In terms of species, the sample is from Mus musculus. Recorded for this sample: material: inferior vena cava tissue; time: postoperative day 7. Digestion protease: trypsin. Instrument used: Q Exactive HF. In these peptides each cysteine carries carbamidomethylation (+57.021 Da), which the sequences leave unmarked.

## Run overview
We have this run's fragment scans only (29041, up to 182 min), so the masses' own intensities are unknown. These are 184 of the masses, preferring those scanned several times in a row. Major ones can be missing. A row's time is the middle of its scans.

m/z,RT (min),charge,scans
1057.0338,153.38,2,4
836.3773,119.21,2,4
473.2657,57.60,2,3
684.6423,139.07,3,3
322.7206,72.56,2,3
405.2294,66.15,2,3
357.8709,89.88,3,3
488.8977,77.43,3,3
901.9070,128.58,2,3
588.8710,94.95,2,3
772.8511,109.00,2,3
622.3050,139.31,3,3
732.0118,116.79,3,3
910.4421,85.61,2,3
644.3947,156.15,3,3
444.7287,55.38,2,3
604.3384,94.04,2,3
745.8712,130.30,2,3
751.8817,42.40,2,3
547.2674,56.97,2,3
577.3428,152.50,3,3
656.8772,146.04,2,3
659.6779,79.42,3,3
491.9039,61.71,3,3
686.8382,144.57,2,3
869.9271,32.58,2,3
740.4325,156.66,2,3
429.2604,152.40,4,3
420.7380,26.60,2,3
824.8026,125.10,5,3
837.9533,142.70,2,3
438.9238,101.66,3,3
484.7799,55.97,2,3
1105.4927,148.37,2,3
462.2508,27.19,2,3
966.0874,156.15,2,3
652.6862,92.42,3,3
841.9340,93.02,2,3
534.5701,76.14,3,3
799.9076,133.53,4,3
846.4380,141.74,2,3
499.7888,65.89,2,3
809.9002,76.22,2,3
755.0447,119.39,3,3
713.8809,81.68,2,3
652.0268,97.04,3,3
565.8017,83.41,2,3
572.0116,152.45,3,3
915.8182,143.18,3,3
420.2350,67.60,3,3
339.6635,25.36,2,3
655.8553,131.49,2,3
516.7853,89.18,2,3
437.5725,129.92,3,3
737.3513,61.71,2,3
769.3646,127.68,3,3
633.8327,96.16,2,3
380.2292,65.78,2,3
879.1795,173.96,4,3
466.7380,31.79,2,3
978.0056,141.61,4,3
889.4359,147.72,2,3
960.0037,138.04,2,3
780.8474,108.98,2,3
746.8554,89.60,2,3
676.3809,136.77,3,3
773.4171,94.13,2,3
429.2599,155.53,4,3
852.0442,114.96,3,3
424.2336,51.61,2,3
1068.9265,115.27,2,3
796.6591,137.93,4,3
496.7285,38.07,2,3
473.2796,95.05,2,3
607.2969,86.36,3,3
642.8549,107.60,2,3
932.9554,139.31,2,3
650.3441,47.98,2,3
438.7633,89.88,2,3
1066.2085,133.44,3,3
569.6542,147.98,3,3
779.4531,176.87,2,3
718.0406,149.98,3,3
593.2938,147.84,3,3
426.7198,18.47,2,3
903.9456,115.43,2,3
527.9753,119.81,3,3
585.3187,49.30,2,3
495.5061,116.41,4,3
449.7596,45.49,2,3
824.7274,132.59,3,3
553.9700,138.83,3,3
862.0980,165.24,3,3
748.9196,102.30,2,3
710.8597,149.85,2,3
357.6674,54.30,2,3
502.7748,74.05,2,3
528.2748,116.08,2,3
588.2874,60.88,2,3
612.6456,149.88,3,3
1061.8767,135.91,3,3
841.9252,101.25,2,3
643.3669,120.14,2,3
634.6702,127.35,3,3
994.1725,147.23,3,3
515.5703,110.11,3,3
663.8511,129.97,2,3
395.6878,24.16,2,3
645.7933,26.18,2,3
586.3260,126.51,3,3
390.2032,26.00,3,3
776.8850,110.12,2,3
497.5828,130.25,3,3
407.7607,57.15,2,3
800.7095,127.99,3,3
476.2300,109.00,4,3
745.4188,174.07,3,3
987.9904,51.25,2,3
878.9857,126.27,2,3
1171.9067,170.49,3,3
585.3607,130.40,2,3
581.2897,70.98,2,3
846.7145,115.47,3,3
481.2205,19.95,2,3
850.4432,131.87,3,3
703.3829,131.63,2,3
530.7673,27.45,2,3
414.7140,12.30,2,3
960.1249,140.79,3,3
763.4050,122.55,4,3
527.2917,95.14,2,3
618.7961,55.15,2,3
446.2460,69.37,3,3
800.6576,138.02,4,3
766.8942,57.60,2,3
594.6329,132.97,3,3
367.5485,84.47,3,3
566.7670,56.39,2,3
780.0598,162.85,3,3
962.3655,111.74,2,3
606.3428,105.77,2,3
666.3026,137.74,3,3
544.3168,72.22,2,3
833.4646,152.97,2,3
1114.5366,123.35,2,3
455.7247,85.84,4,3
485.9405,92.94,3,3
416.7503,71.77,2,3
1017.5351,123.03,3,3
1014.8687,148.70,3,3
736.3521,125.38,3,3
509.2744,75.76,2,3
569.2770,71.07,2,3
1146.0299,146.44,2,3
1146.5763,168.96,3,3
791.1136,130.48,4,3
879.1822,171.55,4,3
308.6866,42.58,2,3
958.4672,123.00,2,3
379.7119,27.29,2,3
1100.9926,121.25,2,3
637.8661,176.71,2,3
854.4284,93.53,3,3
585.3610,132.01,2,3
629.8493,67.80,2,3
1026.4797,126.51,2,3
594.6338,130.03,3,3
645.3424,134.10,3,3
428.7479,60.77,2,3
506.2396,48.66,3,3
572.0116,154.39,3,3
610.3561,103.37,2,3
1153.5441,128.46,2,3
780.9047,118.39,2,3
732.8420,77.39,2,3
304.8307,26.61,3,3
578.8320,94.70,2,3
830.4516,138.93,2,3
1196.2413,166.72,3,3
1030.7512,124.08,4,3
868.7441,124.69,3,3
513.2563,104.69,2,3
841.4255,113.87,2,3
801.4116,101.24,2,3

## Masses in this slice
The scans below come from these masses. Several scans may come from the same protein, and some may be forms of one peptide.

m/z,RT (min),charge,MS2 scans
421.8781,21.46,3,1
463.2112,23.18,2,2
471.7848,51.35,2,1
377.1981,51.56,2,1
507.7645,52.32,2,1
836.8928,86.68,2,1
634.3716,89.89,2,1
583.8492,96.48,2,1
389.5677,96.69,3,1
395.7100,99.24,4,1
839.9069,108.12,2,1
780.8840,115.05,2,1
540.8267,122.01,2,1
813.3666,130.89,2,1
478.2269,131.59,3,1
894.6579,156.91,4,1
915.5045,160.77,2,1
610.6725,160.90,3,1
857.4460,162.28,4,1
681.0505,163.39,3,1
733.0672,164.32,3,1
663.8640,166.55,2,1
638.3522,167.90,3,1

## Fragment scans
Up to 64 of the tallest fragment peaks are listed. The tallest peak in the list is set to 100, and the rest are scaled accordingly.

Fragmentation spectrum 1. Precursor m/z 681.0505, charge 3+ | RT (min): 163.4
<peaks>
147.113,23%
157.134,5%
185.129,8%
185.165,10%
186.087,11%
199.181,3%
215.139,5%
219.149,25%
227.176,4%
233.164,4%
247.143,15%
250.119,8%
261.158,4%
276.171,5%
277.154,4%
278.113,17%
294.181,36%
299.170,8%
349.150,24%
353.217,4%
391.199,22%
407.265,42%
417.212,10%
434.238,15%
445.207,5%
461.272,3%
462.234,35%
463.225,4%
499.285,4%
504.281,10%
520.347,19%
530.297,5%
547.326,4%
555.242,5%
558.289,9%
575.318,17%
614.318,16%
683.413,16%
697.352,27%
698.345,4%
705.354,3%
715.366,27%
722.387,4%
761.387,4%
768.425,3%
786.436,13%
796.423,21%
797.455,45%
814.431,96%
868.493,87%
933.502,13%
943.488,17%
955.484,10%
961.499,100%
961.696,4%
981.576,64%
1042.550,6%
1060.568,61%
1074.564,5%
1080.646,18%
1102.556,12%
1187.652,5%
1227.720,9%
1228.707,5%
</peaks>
Annotation:
147.113: y1
157.134: LA-CO internal
185.129: LA internal
186.087: AN internal
199.181: IL-CO internal
219.149: VF-CO internal
227.176: IL internal
233.164: LF-CO internal
247.143: VF internal
250.119: NY-CO internal
261.158: LF internal
276.171: y2-H2O
277.154: y2-NH3
278.113: NY internal
294.181: y2
299.170: LAN internal
349.150: ANY internal
353.217: b3-H2O
391.199: NYI internal
407.265: y3
462.234: LANY internal
499.285: b4
504.281: NYIL internal
520.347: y4
614.318: b5
683.413: y5
697.352: b6-H2O
715.366: b6
786.436: a7
796.423: b7-H2O
797.455: y6
814.431: b7
868.493: y7
933.502: a8
943.488: b8-H2O
961.499: b8
981.576: y8
1042.550: b9-H2O
1060.568: b9
1080.646: y9
1227.720: y10
Leading candidate: KLEQDTVFVLANYILFK
Assignment confidence: 0.99
Alternatives: none close
Protein: Alpha-1-antitrypsin 1-5 (Serpina1e, Q00898)

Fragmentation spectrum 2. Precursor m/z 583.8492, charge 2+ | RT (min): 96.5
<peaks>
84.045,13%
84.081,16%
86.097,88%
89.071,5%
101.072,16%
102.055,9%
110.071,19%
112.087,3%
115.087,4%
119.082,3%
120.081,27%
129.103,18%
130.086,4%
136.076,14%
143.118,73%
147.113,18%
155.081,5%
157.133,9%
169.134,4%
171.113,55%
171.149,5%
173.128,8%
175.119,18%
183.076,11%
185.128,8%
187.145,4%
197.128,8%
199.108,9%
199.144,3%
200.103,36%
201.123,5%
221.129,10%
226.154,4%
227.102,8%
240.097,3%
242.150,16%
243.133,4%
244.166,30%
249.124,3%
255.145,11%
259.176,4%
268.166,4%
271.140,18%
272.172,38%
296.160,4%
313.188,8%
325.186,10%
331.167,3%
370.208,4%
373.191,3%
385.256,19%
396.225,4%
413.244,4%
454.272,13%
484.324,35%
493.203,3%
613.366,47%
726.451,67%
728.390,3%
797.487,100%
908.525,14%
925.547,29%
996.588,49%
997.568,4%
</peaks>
Annotation:
84.045: immonium E-H2O
86.097: immonium L/I
101.072: immonium Q
102.055: immonium E
112.087: immonium R-NH3
143.118: a2
157.133: AL-CO internal
171.113: b2
175.119: y1
185.128: AL internal
200.103: AQ internal
242.150: b3
243.133: LE internal
255.145: y2-NH3
271.140: AQA internal
272.172: y2
313.188: QAL internal
370.208: b4
385.256: y3
454.272: y8-H2O^2
484.324: y4
613.366: y5
726.451: y6
797.487: y7
908.525: y8-NH3
925.547: y8
996.588: y9
Leading candidate: AVAQALEVIPR
Assignment confidence: 0.99
Alternatives: none close
Protein: T-complex protein 1 subunit gamma (Cct3, P80318)

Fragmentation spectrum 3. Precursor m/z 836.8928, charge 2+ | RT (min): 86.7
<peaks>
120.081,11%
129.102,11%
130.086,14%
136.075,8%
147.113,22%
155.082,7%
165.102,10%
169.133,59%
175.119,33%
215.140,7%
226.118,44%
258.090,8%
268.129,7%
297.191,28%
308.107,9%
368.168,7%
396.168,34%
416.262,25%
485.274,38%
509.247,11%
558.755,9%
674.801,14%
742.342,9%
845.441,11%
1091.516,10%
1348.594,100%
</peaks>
Annotation:
155.082: GP internal
175.119: y1
226.118: b3
258.090: PC internal
416.262: y3
674.801: y11^2
845.441: y7
1091.516: y9
1348.594: y11
Leading candidate: AGPVPCMDNTVDLQR
Assignment confidence: 0.90
Alternatives: none close
Protein: Interleukin-3 receptor subunit alpha (Il3ra, P26952)

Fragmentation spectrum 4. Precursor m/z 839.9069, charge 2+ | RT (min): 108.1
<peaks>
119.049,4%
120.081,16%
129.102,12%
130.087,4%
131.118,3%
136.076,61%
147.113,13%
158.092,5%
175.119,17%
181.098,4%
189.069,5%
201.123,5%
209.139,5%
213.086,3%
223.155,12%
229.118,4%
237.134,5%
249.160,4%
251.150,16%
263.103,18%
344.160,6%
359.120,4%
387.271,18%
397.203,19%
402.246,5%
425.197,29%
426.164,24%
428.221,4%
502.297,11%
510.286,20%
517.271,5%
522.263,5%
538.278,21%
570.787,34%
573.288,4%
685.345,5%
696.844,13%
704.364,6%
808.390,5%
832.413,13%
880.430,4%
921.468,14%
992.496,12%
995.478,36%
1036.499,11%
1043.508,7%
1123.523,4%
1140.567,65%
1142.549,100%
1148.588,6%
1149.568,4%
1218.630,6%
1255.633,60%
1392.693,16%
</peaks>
Annotation:
120.081: immonium F
136.076: immonium Y
158.092: y1-NH3
175.119: y1
263.103: b2
402.246: y3
426.164: b3
517.271: y4
522.263: y9^2
570.787: y10^2
832.413: b7
1043.508: y9
1123.523: y10-NH3
1140.567: y10
Leading candidate: FDYIPPVNTDDLNR
Assignment confidence: 0.99
Alternatives: none close
Protein: Thrombospondin-2 (Thbs2, Q03350)

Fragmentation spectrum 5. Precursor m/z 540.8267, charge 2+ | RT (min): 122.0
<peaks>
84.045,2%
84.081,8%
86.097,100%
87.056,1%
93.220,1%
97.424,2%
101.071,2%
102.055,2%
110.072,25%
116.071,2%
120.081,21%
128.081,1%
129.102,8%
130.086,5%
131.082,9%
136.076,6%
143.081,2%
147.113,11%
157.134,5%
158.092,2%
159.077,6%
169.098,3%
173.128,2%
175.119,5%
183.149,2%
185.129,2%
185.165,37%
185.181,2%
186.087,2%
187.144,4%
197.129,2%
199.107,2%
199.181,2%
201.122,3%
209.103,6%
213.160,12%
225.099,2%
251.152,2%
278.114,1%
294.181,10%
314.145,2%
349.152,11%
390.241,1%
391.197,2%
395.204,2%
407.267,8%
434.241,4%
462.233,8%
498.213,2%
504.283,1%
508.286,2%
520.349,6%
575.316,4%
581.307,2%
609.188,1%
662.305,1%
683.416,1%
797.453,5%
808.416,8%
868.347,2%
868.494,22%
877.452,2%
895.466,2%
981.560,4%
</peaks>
Against scan 1, the neutral mass is about 960.49 Da lighter. Shared peaks include that scan's y1, y2, y3, y4, y5, y6 and y7.
Annotation:
84.081: immonium K-NH3
86.097: immonium L/I
87.056: immonium N
120.081: immonium F
129.102: y1-H2O
130.086: y1-NH3
136.076: immonium Y
147.113: y1
157.134: LA-CO internal
158.092: AN-CO internal
185.129: LA internal
185.165: a2
186.087: AN internal
213.160: b2
278.114: NY internal
294.181: y2
349.152: ANY internal
390.241: y3-NH3
391.197: NYI internal
407.267: y3
462.233: LANY internal
504.283: NYIL internal
520.349: y4
683.416: y5
797.453: y6
868.494: y7
Leading candidate: VLANYILFK
Assignment confidence: 0.99
Alternatives: none close
Protein: Alpha-1-antitrypsin 1-5 (Serpina1e, Q00898)

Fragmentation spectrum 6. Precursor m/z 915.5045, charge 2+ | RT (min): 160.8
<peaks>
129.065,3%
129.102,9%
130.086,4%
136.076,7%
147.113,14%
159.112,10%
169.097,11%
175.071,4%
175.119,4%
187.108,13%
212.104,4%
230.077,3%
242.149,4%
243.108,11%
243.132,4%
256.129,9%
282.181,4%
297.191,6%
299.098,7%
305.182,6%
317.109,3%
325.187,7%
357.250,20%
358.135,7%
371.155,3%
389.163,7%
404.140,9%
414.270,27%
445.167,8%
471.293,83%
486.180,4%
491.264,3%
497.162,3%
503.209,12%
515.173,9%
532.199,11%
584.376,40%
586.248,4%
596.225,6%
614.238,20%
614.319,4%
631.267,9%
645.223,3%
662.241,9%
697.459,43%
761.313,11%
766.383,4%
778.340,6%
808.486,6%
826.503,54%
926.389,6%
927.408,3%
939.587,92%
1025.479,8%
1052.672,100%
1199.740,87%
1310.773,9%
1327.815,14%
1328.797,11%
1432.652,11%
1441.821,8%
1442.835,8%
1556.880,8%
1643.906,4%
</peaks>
Annotation:
129.102: y1-H2O
130.086: y1-NH3
147.113: y1
159.112: a2
169.097: b2-H2O
175.071: SS internal
187.108: b2
212.104: GGP internal
230.077: DN internal
243.108: NQ internal
243.132: LE internal
256.129: b3-H2O
299.098: SDN-H2O internal
317.109: SDN internal
325.187: IGGP internal
357.250: y3
358.135: DNQ internal
371.155: b4-H2O
389.163: b4
404.140: SSDN internal
414.270: y4
445.167: SDNQ internal
471.293: y5
486.180: b5-NH3
503.209: b5
584.376: y6
614.238: b6-NH3
631.267: b6
697.459: y7
761.313: b7-NH3
778.340: b7
808.486: y8-H2O
826.503: y8
939.587: y9
1052.672: y10
1199.740: y11
1310.773: y12-NH3
1556.880: y14
1643.906: y15
Leading candidate: VSSDNQFLLELIGGPLK
Assignment confidence: 0.99
Alternatives: none close
Protein: Thrombospondin-2 (Thbs2, Q03350)

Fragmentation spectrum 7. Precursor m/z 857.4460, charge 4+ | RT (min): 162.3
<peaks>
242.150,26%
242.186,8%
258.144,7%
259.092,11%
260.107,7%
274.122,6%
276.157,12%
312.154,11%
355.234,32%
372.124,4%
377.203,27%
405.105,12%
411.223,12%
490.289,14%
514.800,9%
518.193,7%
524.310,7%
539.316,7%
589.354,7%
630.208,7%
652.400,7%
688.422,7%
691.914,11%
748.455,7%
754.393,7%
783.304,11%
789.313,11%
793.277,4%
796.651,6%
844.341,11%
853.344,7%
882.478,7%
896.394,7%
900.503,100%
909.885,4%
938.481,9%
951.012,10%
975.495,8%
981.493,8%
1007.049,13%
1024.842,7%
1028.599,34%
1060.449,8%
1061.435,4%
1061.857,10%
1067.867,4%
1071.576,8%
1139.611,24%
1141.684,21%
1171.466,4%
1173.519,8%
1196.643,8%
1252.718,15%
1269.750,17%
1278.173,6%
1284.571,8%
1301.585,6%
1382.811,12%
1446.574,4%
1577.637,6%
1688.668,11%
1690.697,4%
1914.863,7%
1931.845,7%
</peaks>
Annotation:
242.150: LQ internal
242.186: LK internal
258.144: y2-H2O
259.092: EE internal
260.107: QM internal
274.122: LC internal
276.157: y2
312.154: PDV internal
355.234: b3
377.203: y3
405.105: CED internal
411.223: PDVV internal
490.289: y4
514.800: y9^2
518.193: QMEE internal
524.310: PDVVI internal
589.354: y5
688.422: y6
691.914: y12^2
748.455: y13^2
882.478: y8-H2O
900.503: y8
1007.049: y17^2
1024.842: y25^3
1028.599: y9
1139.611: y19^2
1141.684: y10
1252.718: y11-NH3
1269.750: y11
1382.811: y12
1931.845: b15
Leading candidate: ILQMEEEYIHQLCEDIIQLKPDVVITEK
Assignment confidence: 0.98
Alternatives: none close
Protein: T-complex protein 1 subunit gamma (Cct3, P80318)

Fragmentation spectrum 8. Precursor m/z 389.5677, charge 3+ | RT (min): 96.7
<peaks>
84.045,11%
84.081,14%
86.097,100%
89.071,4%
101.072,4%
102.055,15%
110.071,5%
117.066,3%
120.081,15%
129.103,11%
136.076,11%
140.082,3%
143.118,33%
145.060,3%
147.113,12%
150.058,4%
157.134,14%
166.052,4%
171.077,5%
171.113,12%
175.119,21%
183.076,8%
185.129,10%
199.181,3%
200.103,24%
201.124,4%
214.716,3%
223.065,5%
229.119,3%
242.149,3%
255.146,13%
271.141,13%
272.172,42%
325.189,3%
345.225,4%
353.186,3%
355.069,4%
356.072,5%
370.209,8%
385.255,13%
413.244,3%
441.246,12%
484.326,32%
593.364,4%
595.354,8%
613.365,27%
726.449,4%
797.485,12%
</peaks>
Same neutral mass as scan 2, in a different charge state and at about the same time. Shared peaks include scan 2's b4, y1, y2, y3, y4, y5, y6 and y7.
Annotation:
84.045: immonium E-H2O
86.097: immonium L/I
101.072: immonium Q
102.055: immonium E
143.118: a2
157.134: AL-CO internal
171.113: b2
175.119: y1
185.129: AL internal
200.103: AQ internal
201.124: EV-CO internal
229.119: EV internal
242.149: b3
255.146: y2-NH3
271.141: AQA internal
272.172: y2
353.186: b4-NH3
370.209: b4
385.255: y3
441.246: b5
484.326: y4
595.354: y5-H2O
613.365: y5
726.449: y6
797.485: y7
Leading candidate: AVAQALEVIPR
Assignment confidence: 0.99
Alternatives: none close
Protein: T-complex protein 1 subunit gamma (Cct3, P80318)

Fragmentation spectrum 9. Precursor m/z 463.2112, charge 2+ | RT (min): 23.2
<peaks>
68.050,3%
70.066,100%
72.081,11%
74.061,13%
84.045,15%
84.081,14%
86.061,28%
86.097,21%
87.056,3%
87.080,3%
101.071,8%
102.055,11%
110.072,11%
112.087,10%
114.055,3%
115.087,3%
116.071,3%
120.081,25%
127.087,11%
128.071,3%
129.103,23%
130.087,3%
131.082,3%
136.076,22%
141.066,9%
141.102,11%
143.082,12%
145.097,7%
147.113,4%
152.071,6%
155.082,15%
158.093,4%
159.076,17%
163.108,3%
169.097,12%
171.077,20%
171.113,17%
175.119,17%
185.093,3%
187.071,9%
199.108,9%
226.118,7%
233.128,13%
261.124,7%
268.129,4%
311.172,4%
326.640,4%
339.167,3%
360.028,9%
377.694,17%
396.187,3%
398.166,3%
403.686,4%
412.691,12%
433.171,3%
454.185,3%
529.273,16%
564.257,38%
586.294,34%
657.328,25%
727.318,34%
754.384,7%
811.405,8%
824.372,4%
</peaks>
Annotation:
70.066: immonium P
74.061: a1
84.045: immonium Q-NH3
101.071: immonium Q
112.087: immonium R-NH3
136.076: immonium Y
158.093: y1-NH3
171.113: a2
175.119: y1
199.108: b2
403.686: y6-H2O^2
412.691: y6^2
564.257: y4
727.318: y5
824.372: y6
Leading candidate: TPYTQCR
Assignment confidence: 0.95
Alternatives: none close
Protein: Eosinophil cationic protein 2 (Ear2, P97425)

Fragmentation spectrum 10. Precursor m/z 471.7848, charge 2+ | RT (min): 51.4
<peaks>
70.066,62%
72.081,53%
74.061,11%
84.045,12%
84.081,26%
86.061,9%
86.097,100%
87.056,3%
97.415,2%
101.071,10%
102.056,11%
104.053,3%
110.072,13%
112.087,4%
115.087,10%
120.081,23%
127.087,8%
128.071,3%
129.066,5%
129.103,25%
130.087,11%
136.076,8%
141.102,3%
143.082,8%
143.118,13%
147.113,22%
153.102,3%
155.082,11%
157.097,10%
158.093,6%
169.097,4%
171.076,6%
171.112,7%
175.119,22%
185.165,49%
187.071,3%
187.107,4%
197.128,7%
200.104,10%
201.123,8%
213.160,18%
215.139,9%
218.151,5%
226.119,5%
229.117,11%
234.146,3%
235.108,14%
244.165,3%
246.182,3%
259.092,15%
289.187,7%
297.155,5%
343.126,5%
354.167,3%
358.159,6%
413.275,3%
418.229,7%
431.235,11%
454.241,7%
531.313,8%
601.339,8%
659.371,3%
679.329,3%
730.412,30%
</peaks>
Annotation:
72.081: immonium V
84.045: immonium E-H2O
84.081: immonium K-NH3
86.097: immonium L/I
101.071: immonium Q
102.056: immonium E
115.087: AA-CO internal
129.103: y1-H2O
130.087: y1-NH3
143.082: AA internal
143.118: VA-CO internal
147.113: y1
171.112: VA internal
185.165: a2
200.104: AQ internal
201.123: y2-NH3
213.160: b2
218.151: y2
289.187: y3
418.229: y4
531.313: y5
659.371: y6
730.412: y7
Leading candidate: LVAQIEAAK
Assignment confidence: 0.99
Alternatives: none close
Protein: Stabilin-1 (Stab1, Q8R4Y4)

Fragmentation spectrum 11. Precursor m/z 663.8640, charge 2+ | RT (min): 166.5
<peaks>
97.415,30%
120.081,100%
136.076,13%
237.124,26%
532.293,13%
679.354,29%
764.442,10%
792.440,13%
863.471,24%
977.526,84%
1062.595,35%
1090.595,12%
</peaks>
Annotation:
120.081: immonium F
237.124: y2
532.293: b4
679.354: b5
764.442: a6
792.440: b6
863.471: b7
977.526: b8
1090.595: b9
Leading candidate: RFLDFIANIFA
Assignment confidence: 0.99
Alternatives: none close
Protein: Phosphatidylinositol 5-phosphate 4-kinase type-2 gamma (Pip4k2c, Q91XU3)

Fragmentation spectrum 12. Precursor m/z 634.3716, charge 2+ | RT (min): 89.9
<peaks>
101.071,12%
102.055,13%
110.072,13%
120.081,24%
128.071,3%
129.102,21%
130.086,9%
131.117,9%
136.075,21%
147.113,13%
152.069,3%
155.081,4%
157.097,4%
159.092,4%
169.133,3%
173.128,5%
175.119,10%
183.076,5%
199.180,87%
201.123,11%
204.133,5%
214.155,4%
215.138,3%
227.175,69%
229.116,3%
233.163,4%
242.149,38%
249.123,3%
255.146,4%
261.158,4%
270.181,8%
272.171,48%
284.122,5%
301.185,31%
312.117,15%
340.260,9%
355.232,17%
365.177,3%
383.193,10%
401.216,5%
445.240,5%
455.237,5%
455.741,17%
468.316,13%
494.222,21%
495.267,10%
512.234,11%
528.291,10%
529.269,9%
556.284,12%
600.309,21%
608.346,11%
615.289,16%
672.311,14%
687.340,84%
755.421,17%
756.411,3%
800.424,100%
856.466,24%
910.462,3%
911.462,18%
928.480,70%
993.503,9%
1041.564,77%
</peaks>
Annotation:
101.071: immonium Q
102.055: immonium E
173.128: LS-CO internal
175.119: y1
199.180: a2
201.123: LS internal
214.155: IQ-CO internal
227.175: b2
242.149: IQ internal
255.146: y2-NH3
272.171: y2
340.260: b3
355.232: IIQ internal
401.216: y3
455.741: y8-H2O^2
468.316: b4
529.269: y4
600.309: y5
687.340: y6
800.424: y7
910.462: y8-H2O
911.462: y8-NH3
928.480: y8
1041.564: y9
Leading candidate: IIIQLSAQEPR
Assignment confidence: 0.99
Alternatives: none close
Protein: Alpha-mannosidase 2 (Man2a1, P27046)

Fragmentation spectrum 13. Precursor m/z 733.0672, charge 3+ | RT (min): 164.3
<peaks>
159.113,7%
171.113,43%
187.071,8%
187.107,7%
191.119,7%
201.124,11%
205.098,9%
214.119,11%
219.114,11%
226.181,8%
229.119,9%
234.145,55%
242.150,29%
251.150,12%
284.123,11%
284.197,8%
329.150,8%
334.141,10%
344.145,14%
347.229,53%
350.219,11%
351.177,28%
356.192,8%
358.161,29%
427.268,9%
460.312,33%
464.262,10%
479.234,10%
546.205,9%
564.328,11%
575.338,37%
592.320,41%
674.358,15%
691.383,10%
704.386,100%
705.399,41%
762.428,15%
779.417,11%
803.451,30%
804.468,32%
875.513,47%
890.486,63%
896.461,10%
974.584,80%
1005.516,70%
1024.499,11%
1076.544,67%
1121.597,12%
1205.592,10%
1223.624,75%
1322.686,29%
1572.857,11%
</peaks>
Annotation:
159.113: SV-CO internal
171.113: b2
187.071: AD internal
187.107: SV internal
191.119: FA-CO internal
201.124: LS internal
214.119: NV internal
219.114: FA internal
229.119: VE internal
234.145: y2
242.150: LQ internal
251.150: HL internal
284.197: b3
334.141: FAD internal
344.145: VED internal
347.229: y3
350.219: VHL internal
351.177: NVH internal
356.192: LQN internal
358.161: EDI internal
460.312: y4
464.262: NVHL internal
479.234: QNVH internal
575.338: y5
704.386: y6
762.428: b7
803.451: y7
875.513: b8
890.486: y8
974.584: b9
1005.516: y9
1076.544: y10
1205.592: y11-H2O
1223.624: y11
1322.686: y12
Leading candidate: GLLQNVHLVFADSVEDILSK
Assignment confidence: 0.99
Alternatives: none close
Protein: Thrombospondin-2 (Thbs2, Q03350)

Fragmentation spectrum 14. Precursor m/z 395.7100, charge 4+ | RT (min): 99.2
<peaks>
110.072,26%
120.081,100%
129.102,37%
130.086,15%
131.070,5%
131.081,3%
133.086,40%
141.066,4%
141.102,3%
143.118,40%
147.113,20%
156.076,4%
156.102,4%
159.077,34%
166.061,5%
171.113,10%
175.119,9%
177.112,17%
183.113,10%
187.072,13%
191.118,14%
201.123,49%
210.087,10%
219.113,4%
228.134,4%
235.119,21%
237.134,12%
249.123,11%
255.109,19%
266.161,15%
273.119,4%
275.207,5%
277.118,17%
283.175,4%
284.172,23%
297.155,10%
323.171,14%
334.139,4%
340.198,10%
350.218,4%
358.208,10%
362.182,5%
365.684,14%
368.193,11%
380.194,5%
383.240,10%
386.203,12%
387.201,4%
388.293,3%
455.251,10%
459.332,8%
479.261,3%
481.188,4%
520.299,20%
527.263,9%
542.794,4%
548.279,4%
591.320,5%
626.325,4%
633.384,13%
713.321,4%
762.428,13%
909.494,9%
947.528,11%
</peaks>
Annotation:
110.072: immonium H
120.081: immonium F
129.102: y1-H2O
130.086: y1-NH3
147.113: y1
228.134: b3
266.161: y2-H2O
284.172: y2
297.155: b4-H2O
334.139: DAF internal
350.218: IHV internal
358.208: a5
362.182: EIH-H2O internal
368.193: b5-H2O
380.194: EIH internal
383.240: y3
386.203: b5
455.251: y7^2
479.261: EIHV internal
520.299: y4
527.263: FEIH internal
548.279: y9^2
633.384: y5
762.428: y6
909.494: y7
Leading candidate: GGLSAVDAFEIHVHK
Assignment confidence: 0.99
Alternatives: none close
Protein: Dystroglycan 1 (Dag1, Q62165)

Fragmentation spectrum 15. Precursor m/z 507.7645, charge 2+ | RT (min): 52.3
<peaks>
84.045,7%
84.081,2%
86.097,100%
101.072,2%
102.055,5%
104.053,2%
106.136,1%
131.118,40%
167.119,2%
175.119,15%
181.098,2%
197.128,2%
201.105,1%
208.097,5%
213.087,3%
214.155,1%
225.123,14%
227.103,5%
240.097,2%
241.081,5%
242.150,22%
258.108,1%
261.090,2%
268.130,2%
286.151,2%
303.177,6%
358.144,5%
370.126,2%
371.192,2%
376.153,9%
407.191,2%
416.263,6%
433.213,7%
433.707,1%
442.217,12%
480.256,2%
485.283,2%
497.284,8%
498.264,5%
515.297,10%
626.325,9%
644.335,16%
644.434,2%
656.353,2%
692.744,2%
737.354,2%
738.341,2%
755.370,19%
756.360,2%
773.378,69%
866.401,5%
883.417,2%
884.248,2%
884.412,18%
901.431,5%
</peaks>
Annotation:
84.045: immonium E-H2O
84.081: immonium K-NH3
86.097: immonium L/I
101.072: immonium Q
102.055: immonium E
175.119: y1
213.087: PD internal
214.155: a2
225.123: b2-NH3
240.097: QE-H2O internal
242.150: b2
258.108: QE internal
371.192: b3
442.217: y7-H2O^2
497.284: y4-H2O
498.264: y4-NH3
515.297: y4
626.325: y5-H2O
644.335: y5
755.370: y6-H2O
756.360: y6-NH3
773.378: y6
883.417: y7-H2O
884.412: y7-NH3
901.431: y7
Leading candidate: LQEEKPDR
Assignment confidence: 0.99
Alternatives: none close
Protein: Family with sequence similarity 55, member C (Nxpe3, B9EKK6)

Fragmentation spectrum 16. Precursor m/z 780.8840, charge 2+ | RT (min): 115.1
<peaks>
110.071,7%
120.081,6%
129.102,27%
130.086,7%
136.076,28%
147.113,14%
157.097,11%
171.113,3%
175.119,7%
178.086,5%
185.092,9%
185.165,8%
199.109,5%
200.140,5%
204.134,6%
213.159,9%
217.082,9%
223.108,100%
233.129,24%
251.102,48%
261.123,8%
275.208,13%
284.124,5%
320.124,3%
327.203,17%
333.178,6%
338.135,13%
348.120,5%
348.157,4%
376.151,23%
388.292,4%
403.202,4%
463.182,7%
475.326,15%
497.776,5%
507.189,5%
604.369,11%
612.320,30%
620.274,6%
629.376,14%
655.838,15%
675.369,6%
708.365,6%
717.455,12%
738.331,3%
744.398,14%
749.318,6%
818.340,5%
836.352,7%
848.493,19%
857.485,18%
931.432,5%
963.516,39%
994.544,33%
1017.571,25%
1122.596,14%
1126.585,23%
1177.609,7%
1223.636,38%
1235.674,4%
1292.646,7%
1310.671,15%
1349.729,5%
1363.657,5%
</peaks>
Annotation:
129.102: y1-H2O
130.086: y1-NH3
136.076: immonium Y
147.113: y1
157.097: SP-CO internal
185.092: SP internal
217.082: ES internal
223.108: a2
233.129: PY-CO internal
251.102: b2
261.123: PY internal
275.208: y2
320.124: b3-H2O
338.135: b3
348.157: YSP internal
376.151: PYD internal
388.292: y3
463.182: SPYD internal
475.326: y4
507.189: PYDM internal
604.369: y5
612.320: y10^2
620.274: PYDML internal
655.838: y11^2
717.455: y6
749.318: PYDMLE internal
848.493: y7
963.516: y8
1126.585: y9
1223.636: y10
1292.646: y11-H2O
1310.671: y11
Leading candidate: SYSPYDMLESIKK
Assignment confidence: 0.99
Alternatives: none close
Protein: Annexin A2 (Anxa2, P07356)

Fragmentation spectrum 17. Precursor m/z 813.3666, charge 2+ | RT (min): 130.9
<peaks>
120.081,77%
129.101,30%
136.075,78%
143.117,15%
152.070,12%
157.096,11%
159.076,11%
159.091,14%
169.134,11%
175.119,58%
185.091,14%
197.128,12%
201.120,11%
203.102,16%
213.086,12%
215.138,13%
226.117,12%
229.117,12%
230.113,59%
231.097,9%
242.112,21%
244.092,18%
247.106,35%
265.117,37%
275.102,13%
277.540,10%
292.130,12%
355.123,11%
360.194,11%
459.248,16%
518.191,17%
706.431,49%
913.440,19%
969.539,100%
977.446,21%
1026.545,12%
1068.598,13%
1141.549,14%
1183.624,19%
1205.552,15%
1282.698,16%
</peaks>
Annotation: no assignments
Leading candidate: unknown

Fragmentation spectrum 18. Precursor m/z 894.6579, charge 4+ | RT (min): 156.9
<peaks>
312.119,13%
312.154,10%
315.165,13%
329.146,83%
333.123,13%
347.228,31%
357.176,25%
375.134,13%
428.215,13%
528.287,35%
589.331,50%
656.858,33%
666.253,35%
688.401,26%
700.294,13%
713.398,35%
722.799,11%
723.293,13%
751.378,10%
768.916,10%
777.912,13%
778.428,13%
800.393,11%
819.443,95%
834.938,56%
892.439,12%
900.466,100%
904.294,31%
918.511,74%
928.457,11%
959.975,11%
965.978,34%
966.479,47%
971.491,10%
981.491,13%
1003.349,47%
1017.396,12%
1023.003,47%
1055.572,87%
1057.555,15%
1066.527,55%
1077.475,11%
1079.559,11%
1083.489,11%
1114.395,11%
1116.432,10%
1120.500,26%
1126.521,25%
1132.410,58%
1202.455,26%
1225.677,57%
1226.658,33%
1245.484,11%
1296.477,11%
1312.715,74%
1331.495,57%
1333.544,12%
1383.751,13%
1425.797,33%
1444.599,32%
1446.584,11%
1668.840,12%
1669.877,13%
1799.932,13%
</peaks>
Annotation:
312.119: b3-NH3
315.165: LSN internal
329.146: b3
333.123: SNM internal
347.228: y3
357.176: QEV internal
375.134: MNE internal
428.215: b4
528.287: y9^2
589.331: y5
656.858: y12^2
666.253: b11^2
688.401: y6
713.398: y13^2
722.799: b12^2
768.916: y14-H2O^2
777.912: y14^2
819.443: y7
834.938: y15^2
900.466: y16^2
918.511: y8
965.978: y17^2
966.479: y17^2+i
1023.003: y18^2
1055.572: y9
1066.527: y19^2
1202.455: b10
1225.677: y11
1312.715: y12
1331.495: b11
1425.797: y13
1444.599: b12
1799.932: y16
Leading candidate: AQEVCTHSCEELSNMMNELSGLHVMVNQLSK
Assignment confidence: 0.99
Alternatives: none close
Protein: Thrombospondin-2 (Thbs2, Q03350)

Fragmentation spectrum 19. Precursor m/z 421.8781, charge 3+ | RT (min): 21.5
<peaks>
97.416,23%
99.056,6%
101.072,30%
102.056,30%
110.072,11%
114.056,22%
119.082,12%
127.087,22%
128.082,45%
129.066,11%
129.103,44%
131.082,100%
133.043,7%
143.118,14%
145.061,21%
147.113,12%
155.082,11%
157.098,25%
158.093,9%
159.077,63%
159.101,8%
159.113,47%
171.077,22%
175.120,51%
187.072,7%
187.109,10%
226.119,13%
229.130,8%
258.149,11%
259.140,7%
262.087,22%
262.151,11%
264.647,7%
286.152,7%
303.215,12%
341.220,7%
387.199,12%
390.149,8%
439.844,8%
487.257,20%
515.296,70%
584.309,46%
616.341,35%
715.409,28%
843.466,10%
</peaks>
Annotation:
101.072: immonium Q
129.103: y1-H2O
131.082: a2
133.043: immonium C(cam)
147.113: y1
159.077: b2
258.149: y4^2
303.215: y2
515.296: y4
616.341: y5
715.409: y6
843.466: y7
Leading candidate: SATCQVTPDRK with an M+1 precursor
Assignment confidence: 0.99
Alternatives: none close
Protein: Stabilin-1 (Stab1, Q8R4Y4)

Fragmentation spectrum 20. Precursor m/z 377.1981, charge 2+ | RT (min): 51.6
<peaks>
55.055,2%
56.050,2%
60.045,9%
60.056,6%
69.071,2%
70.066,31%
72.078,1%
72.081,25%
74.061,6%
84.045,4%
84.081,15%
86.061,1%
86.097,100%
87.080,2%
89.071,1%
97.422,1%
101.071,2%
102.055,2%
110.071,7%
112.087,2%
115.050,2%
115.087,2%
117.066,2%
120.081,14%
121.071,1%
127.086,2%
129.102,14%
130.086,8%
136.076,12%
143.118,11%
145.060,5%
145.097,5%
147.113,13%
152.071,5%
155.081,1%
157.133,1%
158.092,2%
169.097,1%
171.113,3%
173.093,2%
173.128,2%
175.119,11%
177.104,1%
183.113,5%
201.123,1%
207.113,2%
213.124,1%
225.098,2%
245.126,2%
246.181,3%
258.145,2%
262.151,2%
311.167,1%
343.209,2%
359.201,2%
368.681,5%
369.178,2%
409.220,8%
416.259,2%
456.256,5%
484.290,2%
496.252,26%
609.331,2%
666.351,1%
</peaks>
Annotation:
60.045: a1
86.097: immonium L/I
112.087: immonium R-NH3
117.066: a2
120.081: immonium F
143.118: GL-CO internal
145.060: b2
158.092: y1-NH3
171.113: GL internal
173.128: LS-CO internal
175.119: y1
183.113: LS-H2O internal
201.123: LS internal
245.126: y2-NH3
258.145: b3
262.151: y2
368.681: parent-NH3^2
409.220: y3
496.252: y4
609.331: y5
666.351: y6
Leading candidate: SGLSFSR
Assignment confidence: 0.99
Alternatives: none close
Protein: Stabilin-1 (Stab1, Q8R4Y4)

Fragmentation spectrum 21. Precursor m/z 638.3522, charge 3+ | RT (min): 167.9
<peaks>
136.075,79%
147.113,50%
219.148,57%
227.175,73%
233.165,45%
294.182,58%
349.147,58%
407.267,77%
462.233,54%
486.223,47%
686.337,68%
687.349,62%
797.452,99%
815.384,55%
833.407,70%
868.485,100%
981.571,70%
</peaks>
Against scan 1, this peptide measures about 128.09 Da lighter. The peaks in common include that scan's y1, y2, y3, y6, y7 and y8. Moved by the same mass: that scan's b5 to 486.223 (b4 here), b7 to 686.337 (b6 here), b8 to 833.407 (b7 here).
Annotation:
136.075: immonium Y
147.113: y1
227.175: IL internal
294.182: y2
407.267: y3
462.233: LANY internal
486.223: b4
686.337: b6
797.452: y6
815.384: b7-H2O
833.407: b7
868.485: y7
981.571: y8
Leading candidate: LEQDTVFVLANYILFK
Assignment confidence: 0.99
Alternatives: none close
Protein: Alpha-1-antitrypsin 1-5 (Serpina1e, Q00898)

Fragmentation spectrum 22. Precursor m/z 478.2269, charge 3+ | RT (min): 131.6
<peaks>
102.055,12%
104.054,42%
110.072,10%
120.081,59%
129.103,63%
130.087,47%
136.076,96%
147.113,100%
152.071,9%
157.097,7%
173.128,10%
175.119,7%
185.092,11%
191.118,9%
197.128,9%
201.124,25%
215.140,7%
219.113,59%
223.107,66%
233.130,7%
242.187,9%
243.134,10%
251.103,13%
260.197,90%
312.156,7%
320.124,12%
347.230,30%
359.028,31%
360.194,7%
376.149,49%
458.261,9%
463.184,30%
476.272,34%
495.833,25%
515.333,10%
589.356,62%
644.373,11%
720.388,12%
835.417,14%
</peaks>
Relative to scan 16, this peptide measures about 128.09 Da lighter. Recurring here: that scan's b2 and y1. Moved by the same mass: that scan's y3 to 260.197 (y2 here), y4 to 347.230 (y3 here), y5 to 476.272 (y4 here), y6 to 589.356 (y5 here), y8 to 835.417 (y7 here).
Annotation:
102.055: immonium E
104.054: immonium M
129.103: y1-H2O
130.087: y1-NH3
136.076: immonium Y
147.113: y1
157.097: SP-CO internal
173.128: SI-CO internal
185.092: SP internal
201.124: SI internal
215.140: LE-CO internal
223.107: a2
242.187: y2-H2O
243.134: LE internal
251.103: b2
260.197: y2
320.124: b3-H2O
347.230: y3
376.149: PYD internal
458.261: y4-H2O
463.184: SPYD internal
476.272: y4
589.356: y5
835.417: y7
Leading candidate: SYSPYDMLESIK
Assignment confidence: 0.99
Alternatives: none close
Protein: Annexin A2 (Anxa2, P07356)

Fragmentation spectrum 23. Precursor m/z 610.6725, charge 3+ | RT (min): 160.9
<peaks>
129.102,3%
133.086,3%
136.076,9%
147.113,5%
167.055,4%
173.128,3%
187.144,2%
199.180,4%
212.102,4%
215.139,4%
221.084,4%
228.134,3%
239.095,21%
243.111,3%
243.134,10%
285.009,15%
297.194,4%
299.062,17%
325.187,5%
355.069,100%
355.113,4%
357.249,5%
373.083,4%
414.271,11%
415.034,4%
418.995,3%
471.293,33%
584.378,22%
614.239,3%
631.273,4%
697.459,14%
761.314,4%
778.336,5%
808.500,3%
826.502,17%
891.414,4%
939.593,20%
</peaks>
The same neutral mass as scan 6, at another charge and at about the same time. Recurring here: that scan's y1, y3, y4, y5, y6, y7, y8 and y9.
Annotation:
129.102: y1-H2O
147.113: y1
212.102: GGP internal
228.134: IGG internal
325.187: IGGP internal
357.249: y3
414.271: y4
471.293: y5
584.378: y6
614.239: b6-NH3
631.273: b6
697.459: y7
761.314: b7-NH3
778.336: b7
808.500: y8-H2O
826.502: y8
891.414: b8
939.593: y9
Leading candidate: VSSDNQFLLELIGGPLK
Assignment confidence: 0.99
Alternatives: none close
Protein: Thrombospondin-2 (Thbs2, Q03350)

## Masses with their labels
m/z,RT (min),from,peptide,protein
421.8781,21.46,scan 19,SATCQVTPDRK with an M+1 precursor,Stab1
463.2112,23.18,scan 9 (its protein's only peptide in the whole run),TPYTQCR,Ear2 (rests on one peptide)
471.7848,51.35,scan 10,LVAQIEAAK,Stab1
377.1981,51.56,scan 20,SGLSFSR,Stab1
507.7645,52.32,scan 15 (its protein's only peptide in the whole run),LQEEKPDR,Nxpe3 (rests on one peptide)
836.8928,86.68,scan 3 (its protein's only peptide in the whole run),AGPVPCMDNTVDLQR,Il3ra (rests on one peptide)
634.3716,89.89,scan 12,IIIQLSAQEPR,Man2a1
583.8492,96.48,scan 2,AVAQALEVIPR,Cct3
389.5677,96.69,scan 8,AVAQALEVIPR,Cct3
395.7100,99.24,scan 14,GGLSAVDAFEIHVHK,Dag1
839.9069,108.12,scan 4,FDYIPPVNTDDLNR,Thbs2
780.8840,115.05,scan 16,SYSPYDMLESIKK,Anxa2
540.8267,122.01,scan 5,VLANYILFK,Serpina1e
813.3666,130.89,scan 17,unassigned,-
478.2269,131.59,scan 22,SYSPYDMLESIK,Anxa2
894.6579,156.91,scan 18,AQEVCTHSCEELSNMMNELSGLHVMVNQLSK,Thbs2
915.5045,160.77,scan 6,VSSDNQFLLELIGGPLK,Thbs2
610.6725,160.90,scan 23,VSSDNQFLLELIGGPLK,Thbs2
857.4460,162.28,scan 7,ILQMEEEYIHQLCEDIIQLKPDVVITEK,Cct3
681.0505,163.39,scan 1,KLEQDTVFVLANYILFK,Serpina1e
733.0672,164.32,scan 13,GLLQNVHLVFADSVEDILSK,Thbs2
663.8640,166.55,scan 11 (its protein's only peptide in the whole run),RFLDFIANIFA,Pip4k2c (rests on one peptide)
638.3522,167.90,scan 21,LEQDTVFVLANYILFK,Serpina1e

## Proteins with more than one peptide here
- Scans 1, 5 and 21: 3 peptides of Alpha-1-antitrypsin 1-5 (Serpina1e, Q00898). These scans cover residues 193-209 of its 413 residues.
- Scans 2, 7 and 8: 2 peptides of T-complex protein 1 subunit gamma (Cct3, P80318). These scans cover residues 267-294 and 439-449 of its 545 residues.
- Scans 4, 6, 13, 18 and 23: 4 peptides of Thrombospondin-2 (Thbs2, Q03350). These scans cover residues 60-73, 204-223, 262-292 and 297-313 of its 1172 residues.
- Scans 10, 19 and 20: 3 peptides of Stabilin-1 (Stab1, Q8R4Y4). These scans cover residues 330-340, 1154-1162 and 1300-1306 of its 2571 residues.
- Scans 16 and 22: 2 peptides of Annexin A2 (Anxa2, P07356). These scans cover residues 234-246 of its 339 residues.